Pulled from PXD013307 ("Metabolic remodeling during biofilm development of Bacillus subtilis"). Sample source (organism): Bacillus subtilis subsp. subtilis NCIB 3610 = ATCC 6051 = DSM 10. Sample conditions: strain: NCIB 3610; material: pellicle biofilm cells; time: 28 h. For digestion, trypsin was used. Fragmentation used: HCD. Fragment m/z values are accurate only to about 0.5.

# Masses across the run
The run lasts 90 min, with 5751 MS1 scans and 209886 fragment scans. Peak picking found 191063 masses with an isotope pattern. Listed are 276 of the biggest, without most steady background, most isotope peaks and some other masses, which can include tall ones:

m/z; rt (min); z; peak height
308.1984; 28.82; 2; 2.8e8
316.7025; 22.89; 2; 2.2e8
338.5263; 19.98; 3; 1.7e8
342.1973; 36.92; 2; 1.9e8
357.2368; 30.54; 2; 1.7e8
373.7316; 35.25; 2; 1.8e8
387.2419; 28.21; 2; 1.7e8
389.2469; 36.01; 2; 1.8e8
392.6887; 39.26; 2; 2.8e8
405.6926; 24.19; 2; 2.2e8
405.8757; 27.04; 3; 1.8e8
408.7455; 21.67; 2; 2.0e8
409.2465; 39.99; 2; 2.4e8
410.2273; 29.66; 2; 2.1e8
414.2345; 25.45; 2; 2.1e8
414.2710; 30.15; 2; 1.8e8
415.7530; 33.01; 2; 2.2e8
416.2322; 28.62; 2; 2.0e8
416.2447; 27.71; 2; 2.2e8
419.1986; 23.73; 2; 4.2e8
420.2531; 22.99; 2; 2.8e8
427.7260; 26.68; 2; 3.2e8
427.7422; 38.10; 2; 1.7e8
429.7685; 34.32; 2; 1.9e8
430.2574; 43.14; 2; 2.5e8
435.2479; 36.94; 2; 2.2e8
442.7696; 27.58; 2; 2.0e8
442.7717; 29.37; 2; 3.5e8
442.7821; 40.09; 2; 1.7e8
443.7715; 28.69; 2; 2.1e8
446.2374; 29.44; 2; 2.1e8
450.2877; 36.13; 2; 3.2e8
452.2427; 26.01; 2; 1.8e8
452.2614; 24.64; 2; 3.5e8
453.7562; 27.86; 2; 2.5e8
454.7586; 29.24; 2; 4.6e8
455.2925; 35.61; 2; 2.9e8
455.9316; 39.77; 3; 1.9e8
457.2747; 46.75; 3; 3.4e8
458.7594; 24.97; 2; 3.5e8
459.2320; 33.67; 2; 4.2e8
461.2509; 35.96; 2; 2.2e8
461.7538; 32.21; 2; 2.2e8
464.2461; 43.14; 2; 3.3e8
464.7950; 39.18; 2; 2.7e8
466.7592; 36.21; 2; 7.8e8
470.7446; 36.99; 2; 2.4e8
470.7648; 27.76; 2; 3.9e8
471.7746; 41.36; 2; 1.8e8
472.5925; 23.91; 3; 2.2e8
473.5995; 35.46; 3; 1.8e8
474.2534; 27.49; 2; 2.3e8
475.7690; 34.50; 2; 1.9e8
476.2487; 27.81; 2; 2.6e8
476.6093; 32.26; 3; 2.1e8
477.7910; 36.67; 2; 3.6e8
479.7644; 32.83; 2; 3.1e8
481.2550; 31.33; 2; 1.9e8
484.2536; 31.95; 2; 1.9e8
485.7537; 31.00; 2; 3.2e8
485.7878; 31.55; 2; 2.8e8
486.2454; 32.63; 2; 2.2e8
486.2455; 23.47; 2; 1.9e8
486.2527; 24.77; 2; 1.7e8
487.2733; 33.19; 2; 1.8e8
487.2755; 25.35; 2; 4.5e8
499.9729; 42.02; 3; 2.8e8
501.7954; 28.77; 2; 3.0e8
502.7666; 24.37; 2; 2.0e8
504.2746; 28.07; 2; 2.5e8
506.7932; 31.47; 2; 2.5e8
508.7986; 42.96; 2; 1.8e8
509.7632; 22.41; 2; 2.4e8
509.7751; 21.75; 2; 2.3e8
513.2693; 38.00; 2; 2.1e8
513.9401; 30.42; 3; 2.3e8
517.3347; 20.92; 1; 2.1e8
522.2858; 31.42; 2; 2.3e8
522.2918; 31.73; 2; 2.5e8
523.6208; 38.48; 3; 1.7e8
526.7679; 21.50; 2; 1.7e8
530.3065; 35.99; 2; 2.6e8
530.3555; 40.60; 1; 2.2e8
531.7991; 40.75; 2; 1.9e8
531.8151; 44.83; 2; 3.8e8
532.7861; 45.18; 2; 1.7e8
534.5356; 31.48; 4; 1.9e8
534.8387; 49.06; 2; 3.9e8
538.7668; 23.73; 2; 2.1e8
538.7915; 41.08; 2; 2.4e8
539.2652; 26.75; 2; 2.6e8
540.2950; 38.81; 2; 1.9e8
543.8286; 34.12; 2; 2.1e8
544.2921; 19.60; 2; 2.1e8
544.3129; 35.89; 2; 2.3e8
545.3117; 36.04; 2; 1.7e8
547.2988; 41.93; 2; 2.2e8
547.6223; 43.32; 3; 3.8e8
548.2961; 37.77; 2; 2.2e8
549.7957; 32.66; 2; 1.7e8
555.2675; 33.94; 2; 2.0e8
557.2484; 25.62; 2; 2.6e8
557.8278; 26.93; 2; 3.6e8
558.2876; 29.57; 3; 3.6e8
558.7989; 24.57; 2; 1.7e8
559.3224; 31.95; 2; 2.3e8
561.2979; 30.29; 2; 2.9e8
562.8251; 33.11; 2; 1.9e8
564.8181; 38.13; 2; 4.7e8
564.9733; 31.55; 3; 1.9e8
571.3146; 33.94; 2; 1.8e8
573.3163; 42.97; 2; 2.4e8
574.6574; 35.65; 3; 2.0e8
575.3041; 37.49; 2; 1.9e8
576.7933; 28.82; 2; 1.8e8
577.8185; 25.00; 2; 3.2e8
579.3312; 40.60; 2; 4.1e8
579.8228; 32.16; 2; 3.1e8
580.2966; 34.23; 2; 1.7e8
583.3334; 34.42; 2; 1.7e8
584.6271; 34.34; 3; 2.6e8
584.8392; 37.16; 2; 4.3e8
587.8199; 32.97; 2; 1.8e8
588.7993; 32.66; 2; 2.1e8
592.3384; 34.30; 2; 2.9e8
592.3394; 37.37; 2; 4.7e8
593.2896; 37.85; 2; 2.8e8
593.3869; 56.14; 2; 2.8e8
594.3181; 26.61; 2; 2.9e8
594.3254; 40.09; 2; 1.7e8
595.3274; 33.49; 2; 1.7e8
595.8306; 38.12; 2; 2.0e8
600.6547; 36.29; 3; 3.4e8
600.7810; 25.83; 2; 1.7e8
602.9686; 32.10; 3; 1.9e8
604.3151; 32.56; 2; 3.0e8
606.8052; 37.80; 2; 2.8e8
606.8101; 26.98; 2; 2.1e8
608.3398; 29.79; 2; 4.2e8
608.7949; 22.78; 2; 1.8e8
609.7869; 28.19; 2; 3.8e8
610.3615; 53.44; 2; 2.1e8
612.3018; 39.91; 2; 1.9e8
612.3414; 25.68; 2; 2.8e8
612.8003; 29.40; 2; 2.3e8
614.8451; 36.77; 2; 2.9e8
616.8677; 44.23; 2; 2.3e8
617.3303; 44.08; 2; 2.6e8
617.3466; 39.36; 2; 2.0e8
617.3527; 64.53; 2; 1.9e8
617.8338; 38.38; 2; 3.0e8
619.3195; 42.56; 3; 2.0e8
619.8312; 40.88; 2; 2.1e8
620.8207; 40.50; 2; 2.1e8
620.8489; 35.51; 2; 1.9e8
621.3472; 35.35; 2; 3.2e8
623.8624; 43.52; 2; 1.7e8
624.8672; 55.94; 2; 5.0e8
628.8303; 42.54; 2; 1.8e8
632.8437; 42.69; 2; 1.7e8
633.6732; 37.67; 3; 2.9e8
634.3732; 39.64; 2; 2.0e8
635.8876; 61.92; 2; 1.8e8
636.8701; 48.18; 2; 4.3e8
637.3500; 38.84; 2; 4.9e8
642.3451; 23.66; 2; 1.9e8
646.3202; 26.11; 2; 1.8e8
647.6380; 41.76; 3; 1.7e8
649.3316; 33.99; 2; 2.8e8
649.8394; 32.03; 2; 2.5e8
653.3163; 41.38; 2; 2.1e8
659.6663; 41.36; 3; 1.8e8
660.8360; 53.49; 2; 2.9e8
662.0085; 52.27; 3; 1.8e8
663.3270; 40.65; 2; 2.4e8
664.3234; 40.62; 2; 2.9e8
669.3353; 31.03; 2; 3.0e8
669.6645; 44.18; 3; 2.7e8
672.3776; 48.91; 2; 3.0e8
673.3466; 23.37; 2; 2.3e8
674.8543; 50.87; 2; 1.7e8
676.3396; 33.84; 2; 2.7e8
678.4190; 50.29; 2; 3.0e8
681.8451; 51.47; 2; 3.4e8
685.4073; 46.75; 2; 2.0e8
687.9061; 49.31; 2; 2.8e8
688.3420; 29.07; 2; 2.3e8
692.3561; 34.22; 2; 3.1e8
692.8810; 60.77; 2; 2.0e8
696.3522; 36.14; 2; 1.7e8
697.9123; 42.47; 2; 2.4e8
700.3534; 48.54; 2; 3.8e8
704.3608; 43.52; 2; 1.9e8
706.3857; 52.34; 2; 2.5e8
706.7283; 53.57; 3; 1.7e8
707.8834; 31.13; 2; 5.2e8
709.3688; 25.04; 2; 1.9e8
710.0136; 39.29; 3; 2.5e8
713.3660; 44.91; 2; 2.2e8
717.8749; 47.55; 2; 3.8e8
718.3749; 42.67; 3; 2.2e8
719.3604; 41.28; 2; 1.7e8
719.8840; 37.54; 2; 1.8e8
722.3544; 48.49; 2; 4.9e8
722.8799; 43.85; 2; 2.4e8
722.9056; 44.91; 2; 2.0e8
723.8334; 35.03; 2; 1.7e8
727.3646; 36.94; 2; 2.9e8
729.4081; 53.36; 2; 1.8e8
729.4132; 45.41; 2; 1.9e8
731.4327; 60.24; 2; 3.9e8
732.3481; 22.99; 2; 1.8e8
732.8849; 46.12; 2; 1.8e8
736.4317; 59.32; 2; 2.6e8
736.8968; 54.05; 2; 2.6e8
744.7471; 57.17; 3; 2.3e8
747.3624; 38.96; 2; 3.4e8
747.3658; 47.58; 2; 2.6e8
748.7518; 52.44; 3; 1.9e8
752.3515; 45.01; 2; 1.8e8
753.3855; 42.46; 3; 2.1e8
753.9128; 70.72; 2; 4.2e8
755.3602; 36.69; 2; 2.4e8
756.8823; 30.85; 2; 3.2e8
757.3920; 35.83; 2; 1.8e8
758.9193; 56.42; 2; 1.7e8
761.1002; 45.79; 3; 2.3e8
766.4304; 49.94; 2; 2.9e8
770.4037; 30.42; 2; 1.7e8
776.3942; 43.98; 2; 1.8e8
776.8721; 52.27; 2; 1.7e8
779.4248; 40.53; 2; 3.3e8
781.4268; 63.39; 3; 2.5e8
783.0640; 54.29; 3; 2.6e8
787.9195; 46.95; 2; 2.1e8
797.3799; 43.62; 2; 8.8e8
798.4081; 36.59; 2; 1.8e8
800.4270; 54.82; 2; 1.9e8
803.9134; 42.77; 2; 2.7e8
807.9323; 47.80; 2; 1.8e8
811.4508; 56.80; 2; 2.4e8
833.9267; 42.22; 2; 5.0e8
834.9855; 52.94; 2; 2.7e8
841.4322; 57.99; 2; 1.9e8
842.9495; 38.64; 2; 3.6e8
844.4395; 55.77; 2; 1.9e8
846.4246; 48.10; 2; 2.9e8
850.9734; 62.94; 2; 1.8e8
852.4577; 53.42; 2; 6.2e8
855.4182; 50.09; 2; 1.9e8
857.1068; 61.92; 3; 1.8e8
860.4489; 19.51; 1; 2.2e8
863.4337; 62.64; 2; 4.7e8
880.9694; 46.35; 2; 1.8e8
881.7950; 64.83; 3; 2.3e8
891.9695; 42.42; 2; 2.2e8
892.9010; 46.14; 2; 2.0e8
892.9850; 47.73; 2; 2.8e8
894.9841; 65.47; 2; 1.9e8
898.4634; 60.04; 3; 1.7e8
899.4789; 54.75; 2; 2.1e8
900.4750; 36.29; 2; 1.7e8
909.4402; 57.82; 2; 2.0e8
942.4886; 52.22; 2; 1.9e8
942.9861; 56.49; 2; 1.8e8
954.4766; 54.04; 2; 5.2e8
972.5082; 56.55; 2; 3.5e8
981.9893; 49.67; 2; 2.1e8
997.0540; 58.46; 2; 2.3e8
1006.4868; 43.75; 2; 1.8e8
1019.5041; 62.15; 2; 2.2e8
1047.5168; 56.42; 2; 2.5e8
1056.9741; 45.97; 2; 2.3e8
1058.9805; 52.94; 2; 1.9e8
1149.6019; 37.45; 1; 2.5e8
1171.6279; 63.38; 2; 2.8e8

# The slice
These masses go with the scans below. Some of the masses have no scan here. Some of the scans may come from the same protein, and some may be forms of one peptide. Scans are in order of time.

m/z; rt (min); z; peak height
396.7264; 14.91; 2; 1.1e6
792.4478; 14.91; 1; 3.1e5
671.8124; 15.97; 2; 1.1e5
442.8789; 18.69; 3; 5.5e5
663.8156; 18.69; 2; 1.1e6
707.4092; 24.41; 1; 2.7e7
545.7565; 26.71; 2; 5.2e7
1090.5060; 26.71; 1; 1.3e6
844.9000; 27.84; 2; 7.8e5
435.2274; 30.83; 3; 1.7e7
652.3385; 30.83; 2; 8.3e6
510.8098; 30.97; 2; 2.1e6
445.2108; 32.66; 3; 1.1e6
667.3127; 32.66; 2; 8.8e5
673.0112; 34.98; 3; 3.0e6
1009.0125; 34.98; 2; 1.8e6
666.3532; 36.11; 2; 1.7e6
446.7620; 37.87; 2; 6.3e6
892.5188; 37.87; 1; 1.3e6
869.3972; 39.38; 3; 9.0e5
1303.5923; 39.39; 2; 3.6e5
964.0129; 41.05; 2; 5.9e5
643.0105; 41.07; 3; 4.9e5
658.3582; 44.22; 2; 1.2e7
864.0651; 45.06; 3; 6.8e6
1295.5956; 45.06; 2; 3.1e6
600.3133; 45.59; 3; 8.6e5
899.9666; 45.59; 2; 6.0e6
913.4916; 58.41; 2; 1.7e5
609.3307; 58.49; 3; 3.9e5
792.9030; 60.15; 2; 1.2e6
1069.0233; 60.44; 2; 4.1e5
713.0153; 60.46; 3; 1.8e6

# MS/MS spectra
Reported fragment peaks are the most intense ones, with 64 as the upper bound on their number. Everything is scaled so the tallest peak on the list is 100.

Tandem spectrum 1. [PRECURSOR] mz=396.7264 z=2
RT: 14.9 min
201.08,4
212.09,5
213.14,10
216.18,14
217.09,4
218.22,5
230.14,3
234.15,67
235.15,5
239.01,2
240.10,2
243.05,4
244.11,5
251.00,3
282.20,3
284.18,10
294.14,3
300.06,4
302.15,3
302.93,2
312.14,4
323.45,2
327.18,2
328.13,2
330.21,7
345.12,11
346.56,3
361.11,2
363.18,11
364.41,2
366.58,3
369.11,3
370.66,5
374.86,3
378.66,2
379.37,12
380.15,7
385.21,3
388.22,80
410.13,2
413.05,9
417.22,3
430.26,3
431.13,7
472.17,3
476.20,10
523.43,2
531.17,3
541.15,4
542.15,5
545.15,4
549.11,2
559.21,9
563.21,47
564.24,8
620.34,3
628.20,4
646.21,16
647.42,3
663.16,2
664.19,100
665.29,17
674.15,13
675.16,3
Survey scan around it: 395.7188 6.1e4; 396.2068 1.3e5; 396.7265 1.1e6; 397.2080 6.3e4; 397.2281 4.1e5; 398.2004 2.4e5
Fragment annotation:
m/z 234.15: y2
m/z 363.18: y3
m/z 476.20: y4
m/z 563.21: y5
m/z 664.19: y6
m/z 230.14: b2
m/z 430.26: b4
m/z 559.21: b5
m/z 646.21: b6
m/z 345.12: y3-H2O
m/z 212.09: b2-H2O
m/z 213.14: b2-NH3
m/z 300.06: b3-NH3
m/z 413.05: b4-NH3
m/z 541.15: b5-H2O
m/z 628.20: b6-H2O
m/z 564.24: y5 isotope
m/z 665.29: y6 isotope
Rank 1: KTSLESK, probability 99%
From: Phage shock protein A homolog (ydjF, P54617)

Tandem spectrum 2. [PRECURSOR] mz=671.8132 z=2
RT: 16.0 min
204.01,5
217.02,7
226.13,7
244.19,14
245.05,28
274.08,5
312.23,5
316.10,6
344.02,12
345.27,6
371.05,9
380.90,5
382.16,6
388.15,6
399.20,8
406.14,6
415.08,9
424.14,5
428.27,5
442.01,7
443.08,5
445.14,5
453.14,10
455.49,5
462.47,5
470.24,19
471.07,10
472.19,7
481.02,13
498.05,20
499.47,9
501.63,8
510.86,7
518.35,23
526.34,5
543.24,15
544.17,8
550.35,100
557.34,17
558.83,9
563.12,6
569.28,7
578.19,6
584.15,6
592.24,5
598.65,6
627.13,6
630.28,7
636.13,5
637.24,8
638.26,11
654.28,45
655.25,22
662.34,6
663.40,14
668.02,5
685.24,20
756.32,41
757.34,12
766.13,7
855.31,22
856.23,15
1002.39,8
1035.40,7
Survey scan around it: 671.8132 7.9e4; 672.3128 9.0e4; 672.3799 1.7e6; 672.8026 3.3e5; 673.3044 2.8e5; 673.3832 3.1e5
Fragment annotation:
m/z 399.20: y3
m/z 470.24: y4
m/z 557.34: y5
m/z 685.24: y6
m/z 756.32: y7
m/z 1002.39: y9
m/z 550.35: y10++
m/z 245.05: y2-NH3
m/z 382.16: y3-NH3
m/z 453.14: y4-NH3
m/z 226.13: b2-H2O
m/z 569.28: b5-H2O
m/z 630.28: a6
m/z 244.19: b2 or y2-H2O
m/z 855.31: y8 or b8-H2O
m/z 757.34: y7 isotope
Rank 1: ENPM(ox)VAQSAHSR, probability 99%
From: ATP-dependent protease PrkA (prkA, P39134)

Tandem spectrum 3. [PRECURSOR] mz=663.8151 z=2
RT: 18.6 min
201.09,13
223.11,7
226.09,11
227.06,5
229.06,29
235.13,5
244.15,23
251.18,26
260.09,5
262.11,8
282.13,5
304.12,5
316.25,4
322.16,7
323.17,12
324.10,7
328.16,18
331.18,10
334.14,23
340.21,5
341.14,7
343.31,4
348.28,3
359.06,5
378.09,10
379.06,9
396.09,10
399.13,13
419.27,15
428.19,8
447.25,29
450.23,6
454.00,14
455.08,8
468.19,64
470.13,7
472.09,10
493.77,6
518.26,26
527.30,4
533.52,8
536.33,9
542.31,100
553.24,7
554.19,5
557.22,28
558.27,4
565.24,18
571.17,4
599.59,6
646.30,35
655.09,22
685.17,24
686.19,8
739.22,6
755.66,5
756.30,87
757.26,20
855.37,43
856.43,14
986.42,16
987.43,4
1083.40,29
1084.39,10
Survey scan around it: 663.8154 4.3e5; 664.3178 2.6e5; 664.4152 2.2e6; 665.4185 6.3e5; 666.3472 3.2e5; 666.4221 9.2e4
Against scan 2, this peptide measures about 16.00 Da lighter. The peaks in common include that scan's y3, y4, y5, y6 and y7. Moved by the same mass, divided by the ion's charge: scan 2's y9 to 986.42, y10++ to 542.31.
Fragment annotation:
m/z 262.11: y2
m/z 399.13: y3
m/z 470.13: y4
m/z 557.22: y5
m/z 685.17: y6
m/z 343.31: y6++
m/z 756.30: y7
m/z 855.37: y8
m/z 428.19: y8++
m/z 986.42: y9
m/z 493.77: y9++
m/z 1083.40: y10
m/z 542.31: y10++
m/z 341.14: b3
m/z 472.09: b4
m/z 571.17: b5
m/z 334.14: y6-H2O++
m/z 739.22: y7-NH3
m/z 419.27: y8-H2O++
m/z 226.09: b2-H2O
m/z 323.17: b3-H2O
m/z 553.24: b5-H2O
m/z 244.15: b2 or y2-H2O
m/z 558.27: y5 isotope
m/z 686.19: y6 isotope
m/z 757.26: y7 isotope
m/z 856.43: y8 isotope
m/z 987.43: y9 isotope
m/z 1084.39: y10 isotope
Rank 1: ENPMVAQSAHSR, probability 99%
From: ATP-dependent protease PrkA (prkA, P39134)

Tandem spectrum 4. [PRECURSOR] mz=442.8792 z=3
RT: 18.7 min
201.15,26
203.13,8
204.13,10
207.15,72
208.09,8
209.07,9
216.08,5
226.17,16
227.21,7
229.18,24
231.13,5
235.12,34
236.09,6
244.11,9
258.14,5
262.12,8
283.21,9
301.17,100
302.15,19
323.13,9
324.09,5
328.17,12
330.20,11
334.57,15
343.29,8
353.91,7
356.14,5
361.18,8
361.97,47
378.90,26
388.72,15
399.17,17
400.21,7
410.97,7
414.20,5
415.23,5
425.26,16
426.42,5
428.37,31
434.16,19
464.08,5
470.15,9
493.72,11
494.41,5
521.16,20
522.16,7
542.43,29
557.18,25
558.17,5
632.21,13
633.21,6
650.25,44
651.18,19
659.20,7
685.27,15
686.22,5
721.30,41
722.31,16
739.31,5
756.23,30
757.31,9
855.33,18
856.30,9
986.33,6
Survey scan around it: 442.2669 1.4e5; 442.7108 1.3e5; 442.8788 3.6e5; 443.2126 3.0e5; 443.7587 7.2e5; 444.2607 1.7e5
Same neutral mass as scan 3, in a different charge state and at about the same time. Recurring here: that scan's y6, y6++, y7, y8, y8++, y9, y9++ and y10++.
Fragment annotation:
m/z 262.12: y2
m/z 399.17: y3
m/z 470.15: y4
m/z 557.18: y5
m/z 685.27: y6
m/z 343.29: y6++
m/z 229.18: y6+++
m/z 756.23: y7
m/z 378.90: y7++
m/z 855.33: y8
m/z 428.37: y8++
m/z 986.33: y9
m/z 493.72: y9++
m/z 542.43: y10++
m/z 361.97: y10+++
m/z 244.11: b2
m/z 739.31: y7-NH3
m/z 323.13: b3-H2O
m/z 216.08: a2
m/z 558.17: y5 isotope
m/z 686.22: y6 isotope
m/z 757.31: y7 isotope
m/z 856.30: y8 isotope
Rank 1: ENPMVAQSAHSR, probability 99%
From: ATP-dependent protease PrkA (prkA, P39134)

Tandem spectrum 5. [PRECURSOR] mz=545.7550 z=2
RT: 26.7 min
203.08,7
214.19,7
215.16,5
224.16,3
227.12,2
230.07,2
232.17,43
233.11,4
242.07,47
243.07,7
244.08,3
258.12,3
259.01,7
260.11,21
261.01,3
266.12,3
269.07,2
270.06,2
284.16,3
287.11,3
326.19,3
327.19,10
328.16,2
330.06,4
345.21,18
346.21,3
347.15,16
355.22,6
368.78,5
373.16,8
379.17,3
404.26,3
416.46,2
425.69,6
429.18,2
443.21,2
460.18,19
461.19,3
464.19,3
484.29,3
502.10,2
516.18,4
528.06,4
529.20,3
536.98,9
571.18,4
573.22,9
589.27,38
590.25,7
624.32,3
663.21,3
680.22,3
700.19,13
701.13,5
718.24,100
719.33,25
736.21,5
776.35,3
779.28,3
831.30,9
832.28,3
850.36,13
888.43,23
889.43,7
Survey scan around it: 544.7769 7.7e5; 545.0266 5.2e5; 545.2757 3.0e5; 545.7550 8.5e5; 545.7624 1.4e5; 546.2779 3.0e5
Fragment annotation:
m/z 232.17: y2
m/z 347.15: y3
m/z 460.18: y4
m/z 589.27: y5
m/z 718.24: y6
m/z 888.43: y8
m/z 203.08: b2
m/z 260.11: b3
m/z 373.16: b4
m/z 502.10: b5
m/z 214.19: y2-H2O
m/z 443.21: y4-NH3
m/z 571.18: y5-H2O
m/z 242.07: b3-H2O
m/z 355.22: b4-H2O
m/z 484.29: b5-H2O
m/z 345.21: a4
m/z 831.30: y7 or a8
m/z 536.98: precursor-H2O++
m/z 461.19: y4 isotope
m/z 590.25: y5 isotope
m/z 719.33: y6 isotope
m/z 889.43: y8 isotope
Rank 1: DSGIEEIDGR, probability 99%
From: ATP-dependent protease PrkA (prkA, P39134)

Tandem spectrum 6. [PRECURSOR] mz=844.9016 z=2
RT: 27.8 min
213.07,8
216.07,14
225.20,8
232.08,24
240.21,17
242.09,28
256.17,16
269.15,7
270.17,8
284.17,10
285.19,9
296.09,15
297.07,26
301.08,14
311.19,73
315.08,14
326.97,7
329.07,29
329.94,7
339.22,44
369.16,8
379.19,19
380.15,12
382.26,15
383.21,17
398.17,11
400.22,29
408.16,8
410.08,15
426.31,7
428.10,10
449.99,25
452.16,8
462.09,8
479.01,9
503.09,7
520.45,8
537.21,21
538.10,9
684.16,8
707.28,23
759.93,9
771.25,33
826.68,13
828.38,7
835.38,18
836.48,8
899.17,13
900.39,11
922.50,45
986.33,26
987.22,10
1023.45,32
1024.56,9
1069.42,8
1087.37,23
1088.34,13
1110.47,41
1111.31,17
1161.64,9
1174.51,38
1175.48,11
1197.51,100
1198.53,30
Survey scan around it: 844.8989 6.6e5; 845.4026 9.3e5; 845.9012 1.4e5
Fragment annotation:
m/z 232.08: y2
m/z 379.19: y3
m/z 537.21: y5
m/z 684.16: y6
m/z 771.25: y7
m/z 986.33: y9
m/z 1087.37: y10
m/z 1174.51: y11
m/z 759.93: y15++
m/z 242.09: b3
m/z 329.07: b4
m/z 428.10: b5
m/z 1069.42: y10-H2O
m/z 311.19: b4-H2O
m/z 410.08: b5-H2O
m/z 301.08: a4
m/z 400.22: a5
m/z 538.10: y5 isotope
m/z 987.22: y9 isotope
m/z 1088.34: y10 isotope
m/z 1175.48: y11 isotope
Rank 1: LGASVSSTSQSM(ox)SAFGR, probability 99%
From: Phage shock protein A homolog (ydjF, P54617)

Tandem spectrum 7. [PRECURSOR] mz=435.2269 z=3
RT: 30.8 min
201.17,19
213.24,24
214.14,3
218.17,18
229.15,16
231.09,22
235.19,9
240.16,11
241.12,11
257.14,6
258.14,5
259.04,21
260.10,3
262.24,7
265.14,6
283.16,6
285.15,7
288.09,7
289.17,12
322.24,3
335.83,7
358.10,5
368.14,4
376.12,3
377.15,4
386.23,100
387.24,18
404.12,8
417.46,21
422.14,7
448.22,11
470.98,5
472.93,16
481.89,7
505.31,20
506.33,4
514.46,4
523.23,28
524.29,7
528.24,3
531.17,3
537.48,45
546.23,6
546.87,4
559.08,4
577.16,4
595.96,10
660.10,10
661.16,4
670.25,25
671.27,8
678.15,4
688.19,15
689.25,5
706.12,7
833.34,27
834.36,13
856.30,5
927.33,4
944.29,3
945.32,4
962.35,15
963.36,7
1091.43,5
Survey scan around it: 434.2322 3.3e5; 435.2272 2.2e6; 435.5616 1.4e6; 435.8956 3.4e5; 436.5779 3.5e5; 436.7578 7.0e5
Fragment annotation:
m/z 218.17: y2
m/z 289.17: y3
m/z 386.23: y4
m/z 523.23: y5
m/z 262.24: y5++
m/z 670.25: y6
m/z 335.83: y6++
m/z 833.34: y7
m/z 417.46: y7++
m/z 962.35: y8
m/z 481.89: y8++
m/z 1091.43: y9
m/z 546.23: y9++
m/z 595.96: y10++
m/z 213.24: b2
m/z 201.17: y2-NH3
m/z 472.93: y8-H2O++
m/z 537.48: y9-H2O++
m/z 387.24: y4 isotope
m/z 524.29: y5 isotope
m/z 671.27: y6 isotope
m/z 834.36: y7 isotope
m/z 963.36: y8 isotope
Rank 1: LVEEYFHPAAK, probability 99%
From: ATP-dependent protease PrkA (prkA, P39134)

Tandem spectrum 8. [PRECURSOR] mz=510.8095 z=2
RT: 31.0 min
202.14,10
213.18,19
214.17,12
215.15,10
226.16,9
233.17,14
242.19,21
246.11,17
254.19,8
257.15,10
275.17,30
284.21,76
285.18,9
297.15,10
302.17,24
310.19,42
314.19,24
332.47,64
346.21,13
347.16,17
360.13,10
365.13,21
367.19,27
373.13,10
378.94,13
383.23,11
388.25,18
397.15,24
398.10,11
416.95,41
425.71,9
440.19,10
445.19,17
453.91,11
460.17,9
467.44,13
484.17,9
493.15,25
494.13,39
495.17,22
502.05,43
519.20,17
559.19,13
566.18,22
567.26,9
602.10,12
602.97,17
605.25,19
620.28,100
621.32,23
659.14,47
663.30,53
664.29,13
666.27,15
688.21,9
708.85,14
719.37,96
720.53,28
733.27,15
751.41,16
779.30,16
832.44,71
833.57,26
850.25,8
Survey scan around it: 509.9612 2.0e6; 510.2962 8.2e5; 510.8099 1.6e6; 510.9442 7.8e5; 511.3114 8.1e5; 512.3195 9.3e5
Fragment annotation:
m/z 275.17: y2
m/z 388.25: y3
m/z 519.20: y4
m/z 620.28: y5
m/z 719.37: y6
m/z 360.13: y6++
m/z 832.44: y7
m/z 416.95: y7++
m/z 467.44: y8++
m/z 302.17: b3
m/z 257.15: y2-H2O
m/z 484.17: b5-H2O
m/z 502.05: precursor-H2O++
m/z 621.32: y5 isotope
m/z 720.53: y6 isotope
m/z 833.57: y7 isotope
Rank 1: STLVTMLKK, probability 99%
From: ATP-dependent protease PrkA (prkA, P39134)

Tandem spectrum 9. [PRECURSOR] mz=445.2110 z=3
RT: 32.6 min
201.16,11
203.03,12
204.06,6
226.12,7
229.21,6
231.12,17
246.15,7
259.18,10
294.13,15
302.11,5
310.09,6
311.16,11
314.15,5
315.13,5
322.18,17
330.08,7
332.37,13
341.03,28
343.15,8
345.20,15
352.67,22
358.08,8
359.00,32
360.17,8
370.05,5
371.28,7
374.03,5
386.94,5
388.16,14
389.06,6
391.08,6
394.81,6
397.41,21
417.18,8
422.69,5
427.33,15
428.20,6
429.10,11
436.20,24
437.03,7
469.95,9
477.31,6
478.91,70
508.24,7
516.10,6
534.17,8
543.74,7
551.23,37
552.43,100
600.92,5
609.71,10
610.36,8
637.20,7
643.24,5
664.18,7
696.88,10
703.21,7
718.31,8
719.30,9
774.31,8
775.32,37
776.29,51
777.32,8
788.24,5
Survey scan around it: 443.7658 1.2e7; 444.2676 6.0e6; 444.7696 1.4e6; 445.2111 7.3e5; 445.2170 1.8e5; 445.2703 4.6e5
Fragment annotation:
m/z 345.20: y3
m/z 508.24: y4
m/z 637.20: y5
m/z 397.41: y6++
m/z 478.91: y7++
m/z 552.43: y8++
m/z 609.71: y9++
m/z 231.12: b2
m/z 203.03: a2
Rank 1: DDFYREYGIR, probability 99%
From: ATP-dependent protease PrkA (prkA, P39134)

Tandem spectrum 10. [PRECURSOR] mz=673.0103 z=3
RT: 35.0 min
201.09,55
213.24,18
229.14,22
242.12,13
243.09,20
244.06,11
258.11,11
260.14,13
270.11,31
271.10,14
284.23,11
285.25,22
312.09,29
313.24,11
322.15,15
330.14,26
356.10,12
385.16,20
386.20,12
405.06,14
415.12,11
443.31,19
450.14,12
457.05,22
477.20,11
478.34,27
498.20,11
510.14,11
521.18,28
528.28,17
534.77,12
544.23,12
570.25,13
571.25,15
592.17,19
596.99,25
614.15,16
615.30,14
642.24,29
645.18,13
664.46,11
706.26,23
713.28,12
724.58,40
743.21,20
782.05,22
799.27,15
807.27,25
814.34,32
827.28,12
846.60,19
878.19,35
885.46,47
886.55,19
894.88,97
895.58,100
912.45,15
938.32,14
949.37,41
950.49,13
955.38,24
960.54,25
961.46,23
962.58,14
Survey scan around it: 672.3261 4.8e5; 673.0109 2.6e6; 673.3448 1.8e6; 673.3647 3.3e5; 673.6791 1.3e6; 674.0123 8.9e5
Fragment annotation:
m/z 322.15: y2
m/z 450.14: y3
m/z 521.18: y4
m/z 592.17: y5
m/z 706.26: y6
m/z 807.27: y7
m/z 878.19: y8
m/z 949.37: y9
m/z 201.09: b2
m/z 330.14: b3
m/z 571.25: b5
m/z 642.24: b6
m/z 827.28: b8
m/z 955.38: b9
m/z 478.34: b9++
m/z 534.77: b10++
m/z 570.25: b11++
m/z 312.09: b3-H2O
m/z 713.28: b7 or b14++
m/z 950.49: y9 isotope
Rank 1: LSELQAANQIAATNAAQM(ox)R, probability 99%
From: Phage shock protein A homolog (ydjF, P54617)

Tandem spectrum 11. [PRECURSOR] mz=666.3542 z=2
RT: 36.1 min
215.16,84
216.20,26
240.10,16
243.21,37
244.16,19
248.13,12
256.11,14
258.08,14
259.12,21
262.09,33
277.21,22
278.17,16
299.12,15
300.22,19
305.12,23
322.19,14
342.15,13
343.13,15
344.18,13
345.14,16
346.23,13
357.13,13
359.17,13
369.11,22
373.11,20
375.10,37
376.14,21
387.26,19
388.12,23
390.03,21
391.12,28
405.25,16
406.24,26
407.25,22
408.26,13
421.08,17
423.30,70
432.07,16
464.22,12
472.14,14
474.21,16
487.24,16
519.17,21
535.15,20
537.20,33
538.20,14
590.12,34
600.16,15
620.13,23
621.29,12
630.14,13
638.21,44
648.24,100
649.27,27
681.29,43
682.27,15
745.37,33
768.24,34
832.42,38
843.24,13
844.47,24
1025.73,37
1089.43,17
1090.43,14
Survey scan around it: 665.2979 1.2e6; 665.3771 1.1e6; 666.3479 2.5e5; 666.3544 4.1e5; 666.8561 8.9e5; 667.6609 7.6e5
Fragment annotation:
m/z 322.19: y2
m/z 421.08: y3
m/z 535.15: y4
m/z 648.24: y5
m/z 745.37: y6
m/z 832.42: y7
m/z 1089.43: y10
m/z 243.21: b2
m/z 300.22: b3
m/z 387.26: b4
m/z 305.12: y2-NH3
m/z 369.11: b4-H2O
m/z 215.16: a2
m/z 359.17: a4
m/z 649.27: y5 isotope
m/z 1090.43: y10 isotope
Rank 1: IEGSLSPLNVM(ox)R, probability 99%
From: ATP-dependent protease PrkA (prkA, P39134)

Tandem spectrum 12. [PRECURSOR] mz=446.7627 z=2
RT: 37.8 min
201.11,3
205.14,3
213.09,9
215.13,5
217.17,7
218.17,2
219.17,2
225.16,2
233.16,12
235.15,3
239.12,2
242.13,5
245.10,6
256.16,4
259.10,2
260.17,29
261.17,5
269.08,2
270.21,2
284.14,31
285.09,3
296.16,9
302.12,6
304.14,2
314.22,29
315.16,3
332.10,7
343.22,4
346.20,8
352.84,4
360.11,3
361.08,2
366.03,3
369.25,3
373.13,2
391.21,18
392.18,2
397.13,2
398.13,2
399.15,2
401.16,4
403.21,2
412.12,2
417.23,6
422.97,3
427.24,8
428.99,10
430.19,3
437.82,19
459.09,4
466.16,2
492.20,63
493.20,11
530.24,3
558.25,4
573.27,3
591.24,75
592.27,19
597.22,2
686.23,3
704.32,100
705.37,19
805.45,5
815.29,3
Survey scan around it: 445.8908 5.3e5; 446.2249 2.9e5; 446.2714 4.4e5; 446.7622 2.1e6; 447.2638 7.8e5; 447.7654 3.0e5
Against scan 8, this peptide measures about 128.09 Da lighter. Recurring here: that scan's b3. Moved by the same mass, divided by the ion's charge: scan 8's y3 to 260.17 (y2 here), y4 to 391.21 (y3 here), y5 to 492.20 (y4 here), y6 to 591.24 (y5 here), y6++ to 296.16 (y5++ here).
Fragment annotation:
m/z 260.17: y2
m/z 391.21: y3
m/z 492.20: y4
m/z 591.24: y5
m/z 296.16: y5++
m/z 704.32: y6
m/z 805.45: y7
m/z 302.12: b3
m/z 401.16: b4
m/z 242.13: y2-H2O
m/z 573.27: y5-H2O
m/z 284.14: b3-H2O
m/z 437.82: precursor-H2O++
m/z 392.18: y3 isotope
m/z 493.20: y4 isotope
m/z 592.27: y5 isotope
m/z 705.37: y6 isotope
Rank 1: STLVTMLK, probability 99%
From: ATP-dependent protease PrkA (prkA, P39134)

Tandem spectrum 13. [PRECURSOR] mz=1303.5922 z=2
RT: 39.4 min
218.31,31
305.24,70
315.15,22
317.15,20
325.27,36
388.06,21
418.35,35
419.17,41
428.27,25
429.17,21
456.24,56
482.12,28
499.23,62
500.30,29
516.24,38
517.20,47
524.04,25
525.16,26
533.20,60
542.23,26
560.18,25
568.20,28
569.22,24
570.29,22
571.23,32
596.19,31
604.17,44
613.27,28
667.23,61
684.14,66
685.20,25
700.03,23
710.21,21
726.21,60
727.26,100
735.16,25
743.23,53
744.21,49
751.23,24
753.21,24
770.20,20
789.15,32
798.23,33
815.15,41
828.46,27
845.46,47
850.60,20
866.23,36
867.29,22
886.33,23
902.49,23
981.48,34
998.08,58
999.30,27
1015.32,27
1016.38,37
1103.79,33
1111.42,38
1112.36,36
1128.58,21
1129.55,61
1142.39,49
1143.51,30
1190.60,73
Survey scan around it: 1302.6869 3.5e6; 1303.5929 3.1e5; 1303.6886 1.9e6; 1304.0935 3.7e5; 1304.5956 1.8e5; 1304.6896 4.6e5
Fragment annotation:
m/z 305.24: y3
m/z 418.35: y4
m/z 533.20: y5
m/z 604.17: y6
m/z 751.23: y7
m/z 866.23: y8
m/z 981.48: y9
m/z 428.27: b4
m/z 499.23: b5
m/z 613.27: b6
m/z 684.14: b7
m/z 815.15: b8
m/z 886.33: b9
m/z 1015.32: b10
m/z 1128.58: b11
m/z 482.12: b5-NH3
m/z 596.19: b6-NH3
m/z 667.23: b7-NH3
m/z 798.23: b8-NH3
m/z 1111.42: b11-NH3
m/z 685.20: b7 isotope
m/z 867.29: y8 isotope
Rank 1: ALDQANAMAELNSAPQDDM(ox)ADLSAK, probability 98%
From: Phage shock protein A homolog (ydjF, P54617)

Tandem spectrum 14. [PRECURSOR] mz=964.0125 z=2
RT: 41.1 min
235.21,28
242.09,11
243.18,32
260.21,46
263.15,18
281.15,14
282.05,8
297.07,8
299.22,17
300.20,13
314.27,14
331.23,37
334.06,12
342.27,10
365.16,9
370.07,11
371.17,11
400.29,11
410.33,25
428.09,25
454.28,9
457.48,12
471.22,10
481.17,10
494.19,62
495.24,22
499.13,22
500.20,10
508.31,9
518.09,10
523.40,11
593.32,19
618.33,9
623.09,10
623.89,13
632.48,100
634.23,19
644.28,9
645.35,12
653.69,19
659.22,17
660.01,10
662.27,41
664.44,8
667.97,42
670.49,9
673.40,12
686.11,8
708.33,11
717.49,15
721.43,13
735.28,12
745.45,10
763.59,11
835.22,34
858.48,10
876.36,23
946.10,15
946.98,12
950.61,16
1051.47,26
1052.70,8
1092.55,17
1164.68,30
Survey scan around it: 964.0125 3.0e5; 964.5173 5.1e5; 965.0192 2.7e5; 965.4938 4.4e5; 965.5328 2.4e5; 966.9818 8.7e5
Fragment annotation:
m/z 260.21: y2
m/z 331.23: y3
m/z 494.19: y4
m/z 593.32: y5
m/z 664.44: y6
m/z 721.43: y7
m/z 835.22: y8
m/z 950.61: y9
m/z 1051.47: y10
m/z 1164.68: y11
m/z 299.22: b3
m/z 428.09: b4
m/z 499.13: b5
m/z 662.27: b6
m/z 876.36: b8
m/z 1092.55: b10
m/z 632.48: b12++
m/z 667.97: b13++
m/z 242.09: y2-H2O
m/z 243.18: y2-NH3
m/z 281.15: b3-H2O
m/z 410.33: b4-H2O
m/z 481.17: b5-H2O
m/z 644.28: b6-H2O
m/z 645.35: b6-NH3
m/z 745.45: b7-H2O
m/z 858.48: b8-H2O
m/z 400.29: a4
m/z 471.22: a5
m/z 634.23: a6
m/z 735.28: a7
m/z 495.24: y4 isotope
m/z 500.20: b5 isotope
Rank 1: KGLEAYTLTDNGAVYAIK, probability 99%
From: ATP-dependent protease PrkA (prkA, P39134)

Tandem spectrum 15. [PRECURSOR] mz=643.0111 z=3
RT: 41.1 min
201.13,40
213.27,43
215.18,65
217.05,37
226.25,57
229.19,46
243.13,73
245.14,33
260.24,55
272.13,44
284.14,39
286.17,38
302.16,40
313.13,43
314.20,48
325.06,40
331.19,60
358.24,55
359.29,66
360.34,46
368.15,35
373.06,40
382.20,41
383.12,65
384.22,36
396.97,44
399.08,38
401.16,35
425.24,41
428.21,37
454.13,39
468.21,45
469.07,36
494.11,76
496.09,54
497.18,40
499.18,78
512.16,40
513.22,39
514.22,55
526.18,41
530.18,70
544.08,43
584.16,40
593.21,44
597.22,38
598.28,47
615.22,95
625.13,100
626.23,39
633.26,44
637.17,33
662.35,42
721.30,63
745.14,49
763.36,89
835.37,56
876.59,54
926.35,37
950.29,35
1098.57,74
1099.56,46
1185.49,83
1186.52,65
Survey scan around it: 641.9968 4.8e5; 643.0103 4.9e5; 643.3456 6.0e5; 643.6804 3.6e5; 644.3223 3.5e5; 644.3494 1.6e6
Same neutral mass as scan 14, at another charge and at about the same time. Recurring here: that scan's b5, b6, y2, y3, y4, y5, y7 and y8.
Fragment annotation:
m/z 260.24: y2
m/z 331.19: y3
m/z 494.11: y4
m/z 593.21: y5
m/z 721.30: y7
m/z 835.37: y8
m/z 526.18: y10++
m/z 633.26: y12++
m/z 428.21: b4
m/z 499.18: b5
m/z 662.35: b6
m/z 763.36: b7
m/z 382.20: b7++
m/z 313.13: y3-H2O
m/z 637.17: precursor-H2O+++
Rank 1: KGLEAYTLTDNGAVYAIK, probability 99%
From: ATP-dependent protease PrkA (prkA, P39134)

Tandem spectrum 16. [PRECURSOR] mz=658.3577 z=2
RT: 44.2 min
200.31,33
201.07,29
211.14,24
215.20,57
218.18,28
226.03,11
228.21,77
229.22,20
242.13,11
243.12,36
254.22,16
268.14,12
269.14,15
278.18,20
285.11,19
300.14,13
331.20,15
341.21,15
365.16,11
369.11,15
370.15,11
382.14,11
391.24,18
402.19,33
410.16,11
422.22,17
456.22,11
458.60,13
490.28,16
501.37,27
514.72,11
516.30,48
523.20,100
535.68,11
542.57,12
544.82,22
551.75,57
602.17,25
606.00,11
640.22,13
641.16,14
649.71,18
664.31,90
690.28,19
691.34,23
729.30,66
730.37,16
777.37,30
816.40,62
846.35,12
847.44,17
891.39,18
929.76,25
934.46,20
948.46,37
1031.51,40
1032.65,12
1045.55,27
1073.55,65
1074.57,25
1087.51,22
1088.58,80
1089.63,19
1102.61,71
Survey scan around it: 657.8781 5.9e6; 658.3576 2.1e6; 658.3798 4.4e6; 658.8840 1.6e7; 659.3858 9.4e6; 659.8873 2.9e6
Relative to scan 11, this peptide measures about 15.99 Da lighter. Recurring here: that scan's b2 and b3. Shifted by that mass: that scan's y6 to 729.30, y7 to 816.40, y10 to 1073.55.
Fragment annotation:
m/z 729.30: y6
m/z 365.16: y6++
m/z 816.40: y7
m/z 1073.55: y10
m/z 243.12: b2
m/z 300.14: b3
m/z 369.11: b4-H2O
m/z 215.20: a2
m/z 730.37: y6 isotope
m/z 1074.57: y10 isotope
Rank 1: IEGSLSPLNVMR, probability 98%
From: ATP-dependent protease PrkA (prkA, P39134)

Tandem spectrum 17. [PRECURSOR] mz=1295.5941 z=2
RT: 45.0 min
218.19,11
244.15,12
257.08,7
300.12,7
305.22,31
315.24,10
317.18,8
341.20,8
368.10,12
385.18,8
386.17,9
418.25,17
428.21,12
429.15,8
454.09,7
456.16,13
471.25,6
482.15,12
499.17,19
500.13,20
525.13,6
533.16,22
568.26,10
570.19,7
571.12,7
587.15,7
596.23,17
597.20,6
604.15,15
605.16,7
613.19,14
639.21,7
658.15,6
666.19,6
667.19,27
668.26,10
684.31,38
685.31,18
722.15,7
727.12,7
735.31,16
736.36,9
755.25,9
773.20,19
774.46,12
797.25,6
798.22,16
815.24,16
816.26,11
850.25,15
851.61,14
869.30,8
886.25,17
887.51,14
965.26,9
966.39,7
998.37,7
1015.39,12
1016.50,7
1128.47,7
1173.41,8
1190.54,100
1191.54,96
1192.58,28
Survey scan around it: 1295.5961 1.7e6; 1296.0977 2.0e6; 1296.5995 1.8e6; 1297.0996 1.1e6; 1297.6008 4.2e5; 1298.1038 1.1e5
Compared with scan 13, this peptide measures about 16.00 Da lighter. Recurring here: scan 13's b8, b9, b10, b11, y3, y4, y5 and y6. Shifted by that mass: scan 13's y7 to 735.31, y8 to 850.25, y9 to 965.26.
Fragment annotation:
m/z 218.19: y2
m/z 305.22: y3
m/z 418.25: y4
m/z 533.16: y5
m/z 604.15: y6
m/z 735.31: y7
m/z 850.25: y8
m/z 965.26: y9
m/z 1190.54: y11
m/z 300.12: b3
m/z 428.21: b4
m/z 499.17: b5
m/z 613.19: b6
m/z 684.31: b7
m/z 815.24: b8
m/z 886.25: b9
m/z 1015.39: b10
m/z 1128.47: b11
m/z 587.15: y6-NH3
m/z 1173.41: y11-NH3
m/z 482.15: b5-NH3
m/z 596.23: b6-NH3
m/z 666.19: b7-H2O
m/z 667.19: b7-NH3
m/z 797.25: b8-H2O
m/z 798.22: b8-NH3
m/z 869.30: b9-NH3
m/z 998.37: b10-NH3
m/z 471.25: a5
m/z 597.20: b6-NH3 isotope
m/z 605.16: y6 isotope
m/z 668.26: b7-NH3 isotope
m/z 685.31: b7 isotope
m/z 736.36: y7 isotope
m/z 1016.50: b10 isotope
Rank 1: ALDQANAMAELNSAPQDDMADLSAK, probability 99%
From: Phage shock protein A homolog (ydjF, P54617)

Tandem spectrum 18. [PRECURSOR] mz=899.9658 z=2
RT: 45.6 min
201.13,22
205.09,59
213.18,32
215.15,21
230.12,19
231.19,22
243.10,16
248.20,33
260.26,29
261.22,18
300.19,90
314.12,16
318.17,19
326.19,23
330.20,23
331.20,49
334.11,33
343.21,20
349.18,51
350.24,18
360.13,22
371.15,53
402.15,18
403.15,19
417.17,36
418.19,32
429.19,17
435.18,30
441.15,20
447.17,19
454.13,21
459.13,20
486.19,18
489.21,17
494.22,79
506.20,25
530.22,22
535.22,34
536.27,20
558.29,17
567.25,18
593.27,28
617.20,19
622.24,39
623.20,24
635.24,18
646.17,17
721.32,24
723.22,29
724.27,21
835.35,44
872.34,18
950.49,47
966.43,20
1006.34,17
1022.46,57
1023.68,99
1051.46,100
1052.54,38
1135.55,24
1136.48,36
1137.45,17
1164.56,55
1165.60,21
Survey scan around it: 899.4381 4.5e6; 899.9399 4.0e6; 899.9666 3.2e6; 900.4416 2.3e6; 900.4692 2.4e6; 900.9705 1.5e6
Compared with scan 14, the neutral mass is about 128.09 Da lighter. Shared peaks include that scan's y3, y4, y5, y7, y8, y9, y10 and y11. Moved by the same mass: scan 14's b4 to 300.19 (b3 here), b5 to 371.15 (b4 here).
Fragment annotation:
m/z 260.26: y2
m/z 331.20: y3
m/z 494.22: y4
m/z 593.27: y5
m/z 721.32: y7
m/z 835.35: y8
m/z 950.49: y9
m/z 1051.46: y10
m/z 1164.56: y11
m/z 300.19: b3
m/z 371.15: b4
m/z 635.24: b6
m/z 1135.55: b11
m/z 243.10: y2-NH3
m/z 314.12: y3-NH3
m/z 617.20: b6-H2O
m/z 343.21: a4
m/z 506.20: a5
m/z 1052.54: y10 isotope
m/z 1165.60: y11 isotope
Rank 1: GLEAYTLTDNGAVYAIK, probability 99%
From: ATP-dependent protease PrkA (prkA, P39134)

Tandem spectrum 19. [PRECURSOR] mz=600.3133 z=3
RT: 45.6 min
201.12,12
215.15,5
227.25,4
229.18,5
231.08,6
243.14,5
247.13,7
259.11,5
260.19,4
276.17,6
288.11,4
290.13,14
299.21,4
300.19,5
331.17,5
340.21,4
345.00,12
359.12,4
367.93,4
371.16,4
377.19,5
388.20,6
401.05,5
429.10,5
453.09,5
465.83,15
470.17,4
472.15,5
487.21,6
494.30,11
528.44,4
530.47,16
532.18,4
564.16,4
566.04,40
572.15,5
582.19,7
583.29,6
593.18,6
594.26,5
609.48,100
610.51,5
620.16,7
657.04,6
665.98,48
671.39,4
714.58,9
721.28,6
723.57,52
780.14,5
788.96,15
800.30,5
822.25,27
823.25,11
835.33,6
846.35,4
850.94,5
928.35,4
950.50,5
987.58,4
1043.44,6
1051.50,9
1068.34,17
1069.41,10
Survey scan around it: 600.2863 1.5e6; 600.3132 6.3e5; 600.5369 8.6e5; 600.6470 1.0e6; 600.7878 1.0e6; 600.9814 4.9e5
The same neutral mass as scan 18, at another charge and at about the same time. Recurring here: that scan's b4, y3, y4, y5, y7, y8, y9 and y10.
Fragment annotation:
m/z 331.17: y3
m/z 494.30: y4
m/z 593.18: y5
m/z 721.28: y7
m/z 835.33: y8
m/z 950.50: y9
m/z 1051.50: y10
m/z 714.58: y13++
m/z 300.19: b3
m/z 371.16: b4
Rank 1: GLEAYTLTDNGAVYAIK, probability 90%
From: ATP-dependent protease PrkA (prkA, P39134)

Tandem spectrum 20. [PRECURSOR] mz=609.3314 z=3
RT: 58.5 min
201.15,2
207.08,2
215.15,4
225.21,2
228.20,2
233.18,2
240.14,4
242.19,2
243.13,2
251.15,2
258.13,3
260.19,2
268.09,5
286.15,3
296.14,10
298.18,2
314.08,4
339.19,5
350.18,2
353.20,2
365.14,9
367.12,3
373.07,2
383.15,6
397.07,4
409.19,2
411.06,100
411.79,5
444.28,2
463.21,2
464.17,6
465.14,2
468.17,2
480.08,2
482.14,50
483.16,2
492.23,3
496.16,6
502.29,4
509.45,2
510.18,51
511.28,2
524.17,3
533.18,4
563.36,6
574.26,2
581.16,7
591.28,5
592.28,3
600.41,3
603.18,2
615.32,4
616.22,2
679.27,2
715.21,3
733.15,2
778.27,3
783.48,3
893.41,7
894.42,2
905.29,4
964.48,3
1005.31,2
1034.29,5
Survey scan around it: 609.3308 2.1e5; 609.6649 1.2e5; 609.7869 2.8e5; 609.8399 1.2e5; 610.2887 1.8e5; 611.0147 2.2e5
Fragment annotation:
m/z 260.19: y2
m/z 502.29: y4
m/z 615.32: y5
m/z 778.27: y6
m/z 893.41: y7
m/z 964.48: y8
m/z 715.21: b6
m/z 411.06: b3-NH3
m/z 616.22: y5 isotope
m/z 894.42: y7 isotope
Rank 1: LKWEGTFADYLEIIK, probability 99%
From: ATP-dependent protease PrkA (prkA, P39134)

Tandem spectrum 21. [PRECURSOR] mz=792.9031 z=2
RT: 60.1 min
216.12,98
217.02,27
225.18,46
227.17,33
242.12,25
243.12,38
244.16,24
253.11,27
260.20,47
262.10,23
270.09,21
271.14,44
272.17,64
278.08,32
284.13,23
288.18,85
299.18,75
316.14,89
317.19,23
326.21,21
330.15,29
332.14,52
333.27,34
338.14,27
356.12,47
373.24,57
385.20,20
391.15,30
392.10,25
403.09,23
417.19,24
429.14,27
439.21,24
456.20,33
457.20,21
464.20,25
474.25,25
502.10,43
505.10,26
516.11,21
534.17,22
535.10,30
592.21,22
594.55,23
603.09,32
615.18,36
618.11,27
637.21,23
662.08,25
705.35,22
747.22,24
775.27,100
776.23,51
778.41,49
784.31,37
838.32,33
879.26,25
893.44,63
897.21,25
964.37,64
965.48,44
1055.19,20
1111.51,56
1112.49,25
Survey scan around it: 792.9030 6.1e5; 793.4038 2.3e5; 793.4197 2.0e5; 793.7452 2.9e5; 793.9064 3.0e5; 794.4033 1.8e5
Compared with scan 20, the neutral mass is about 241.18 Da lighter. Shared peaks include scan 20's y2, y4, y5, y6, y7 and y8. Shifted by that mass: that scan's b6 to 474.25 (b4 here).
Fragment annotation:
m/z 260.20: y2
m/z 502.10: y4
m/z 615.18: y5
m/z 778.41: y6
m/z 893.44: y7
m/z 964.37: y8
m/z 1111.51: y9
m/z 316.14: b2
m/z 474.25: b4
m/z 242.12: y2-H2O
m/z 456.20: b4-H2O
m/z 288.18: a2
m/z 373.24: y3 or b3
m/z 965.48: y8 isotope
m/z 1112.49: y9 isotope
Rank 1: WEGTFADYLEIIK, probability 99%
From: ATP-dependent protease PrkA (prkA, P39134)

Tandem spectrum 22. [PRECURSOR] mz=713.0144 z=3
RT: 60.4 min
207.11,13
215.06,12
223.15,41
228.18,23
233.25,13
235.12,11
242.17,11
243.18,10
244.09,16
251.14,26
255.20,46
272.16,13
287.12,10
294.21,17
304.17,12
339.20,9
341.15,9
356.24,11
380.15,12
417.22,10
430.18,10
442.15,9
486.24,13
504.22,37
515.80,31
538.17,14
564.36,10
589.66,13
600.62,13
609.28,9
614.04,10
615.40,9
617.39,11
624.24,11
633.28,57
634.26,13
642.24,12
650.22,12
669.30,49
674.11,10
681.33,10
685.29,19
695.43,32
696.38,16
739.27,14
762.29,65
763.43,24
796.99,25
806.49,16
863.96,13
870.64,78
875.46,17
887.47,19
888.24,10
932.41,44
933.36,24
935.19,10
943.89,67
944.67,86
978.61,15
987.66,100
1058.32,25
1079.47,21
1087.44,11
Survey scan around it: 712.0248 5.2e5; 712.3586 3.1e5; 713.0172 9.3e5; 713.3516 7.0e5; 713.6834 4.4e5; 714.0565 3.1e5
Fragment annotation:
m/z 304.17: y2
m/z 417.22: y3
m/z 504.22: y4
m/z 633.28: y5
m/z 762.29: y6
m/z 875.46: y7
m/z 932.41: y8
m/z 1079.47: y9
m/z 739.27: y12++
m/z 796.99: y13++
m/z 870.64: y14++
m/z 943.89: y15++
m/z 987.66: y16++
m/z 251.14: b2
m/z 287.12: y2-NH3
m/z 486.24: y4-H2O
m/z 380.15: b3-H2O
m/z 642.24: b5-H2O
m/z 223.15: a2
m/z 634.26: y5 isotope
m/z 763.43: y6 isotope
m/z 933.36: y8 isotope
Rank 1: YSFFDRELFGLEESLER, probability 99%
From: ATP-dependent protease PrkA (prkA, P39134)

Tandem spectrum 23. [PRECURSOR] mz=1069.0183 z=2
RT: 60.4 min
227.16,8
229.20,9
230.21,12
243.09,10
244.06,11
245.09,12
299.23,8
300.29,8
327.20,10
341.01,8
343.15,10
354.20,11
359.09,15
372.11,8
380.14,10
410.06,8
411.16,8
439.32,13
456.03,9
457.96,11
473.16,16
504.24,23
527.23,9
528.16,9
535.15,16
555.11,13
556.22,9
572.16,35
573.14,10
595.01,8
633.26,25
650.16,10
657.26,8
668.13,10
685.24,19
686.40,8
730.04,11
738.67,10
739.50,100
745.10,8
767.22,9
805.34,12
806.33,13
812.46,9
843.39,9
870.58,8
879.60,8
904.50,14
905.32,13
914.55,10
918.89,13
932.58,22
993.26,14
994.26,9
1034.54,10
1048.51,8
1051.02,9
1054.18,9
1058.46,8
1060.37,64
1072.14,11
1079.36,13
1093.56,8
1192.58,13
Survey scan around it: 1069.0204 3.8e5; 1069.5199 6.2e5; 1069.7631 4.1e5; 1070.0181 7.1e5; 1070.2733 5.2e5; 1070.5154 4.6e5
The same neutral mass as scan 22, at another charge and at about the same time. Shared peaks include scan 22's y4, y5, y8, y9, y12++ and y14++.
Fragment annotation:
m/z 504.24: y4
m/z 633.26: y5
m/z 932.58: y8
m/z 1079.36: y9
m/z 1192.58: y10
m/z 739.50: y12++
m/z 870.58: y14++
m/z 1058.46: b8
m/z 380.14: b3-H2O
m/z 527.23: b4-H2O
m/z 1060.37: precursor-H2O++
Rank 1: YSFFDRELFGLEESLER, probability 90%
From: ATP-dependent protease PrkA (prkA, P39134)

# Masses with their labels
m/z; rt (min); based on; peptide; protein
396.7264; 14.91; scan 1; KTSLESK; ydjF
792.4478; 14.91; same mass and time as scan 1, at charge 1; KTSLESK; ydjF
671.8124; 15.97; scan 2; ENPM(ox)VAQSAHSR; prkA
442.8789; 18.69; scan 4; ENPMVAQSAHSR; prkA
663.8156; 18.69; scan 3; ENPMVAQSAHSR; prkA
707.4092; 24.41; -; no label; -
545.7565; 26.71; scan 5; DSGIEEIDGR; prkA
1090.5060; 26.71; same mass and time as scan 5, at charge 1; DSGIEEIDGR; prkA
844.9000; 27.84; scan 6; LGASVSSTSQSM(ox)SAFGR; ydjF
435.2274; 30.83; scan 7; LVEEYFHPAAK; prkA
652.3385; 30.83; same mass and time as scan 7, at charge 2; LVEEYFHPAAK; prkA
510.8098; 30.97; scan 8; STLVTMLKK; prkA
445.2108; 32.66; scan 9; DDFYREYGIR; prkA
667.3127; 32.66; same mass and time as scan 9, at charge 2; DDFYREYGIR; prkA
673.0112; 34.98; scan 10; LSELQAANQIAATNAAQM(ox)R; ydjF
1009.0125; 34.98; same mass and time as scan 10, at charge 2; LSELQAANQIAATNAAQM(ox)R; ydjF
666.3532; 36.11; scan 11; IEGSLSPLNVM(ox)R; prkA
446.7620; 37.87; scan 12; STLVTMLK; prkA
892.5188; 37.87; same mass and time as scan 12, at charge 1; STLVTMLK; prkA
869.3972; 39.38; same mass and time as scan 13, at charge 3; ALDQANAMAELNSAPQDDM(ox)ADLSAK; ydjF
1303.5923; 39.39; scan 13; ALDQANAMAELNSAPQDDM(ox)ADLSAK; ydjF
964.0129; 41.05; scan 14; KGLEAYTLTDNGAVYAIK; prkA
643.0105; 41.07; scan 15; KGLEAYTLTDNGAVYAIK; prkA
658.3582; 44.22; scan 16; IEGSLSPLNVMR; prkA
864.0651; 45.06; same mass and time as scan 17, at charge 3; ALDQANAMAELNSAPQDDMADLSAK; ydjF
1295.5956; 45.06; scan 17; ALDQANAMAELNSAPQDDMADLSAK; ydjF
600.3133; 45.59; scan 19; GLEAYTLTDNGAVYAIK; prkA
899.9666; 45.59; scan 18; GLEAYTLTDNGAVYAIK; prkA
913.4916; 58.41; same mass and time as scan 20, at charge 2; LKWEGTFADYLEIIK; prkA
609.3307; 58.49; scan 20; LKWEGTFADYLEIIK; prkA
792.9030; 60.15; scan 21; WEGTFADYLEIIK; prkA
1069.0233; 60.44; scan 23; YSFFDRELFGLEESLER; prkA
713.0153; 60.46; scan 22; YSFFDRELFGLEESLER; prkA

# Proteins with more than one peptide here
- Scans 1, 6, 10, 13 and 17: 4 peptides of Phage shock protein A homolog (ydjF, P54617). These scans cover residues 94-119, 155-171 and 179-203 of its 227 residues.
- Scans 2, 3, 4, 5, 7, 8, 9, 11, 12, 14, 15, 16, 18, 19, 20, 21, 22 and 23: 12 peptides of ATP-dependent protease PrkA (prkA, P39134). These scans cover residues 17-43, 50-59, 62-89, 109-134 and 152-173 of its 631 residues.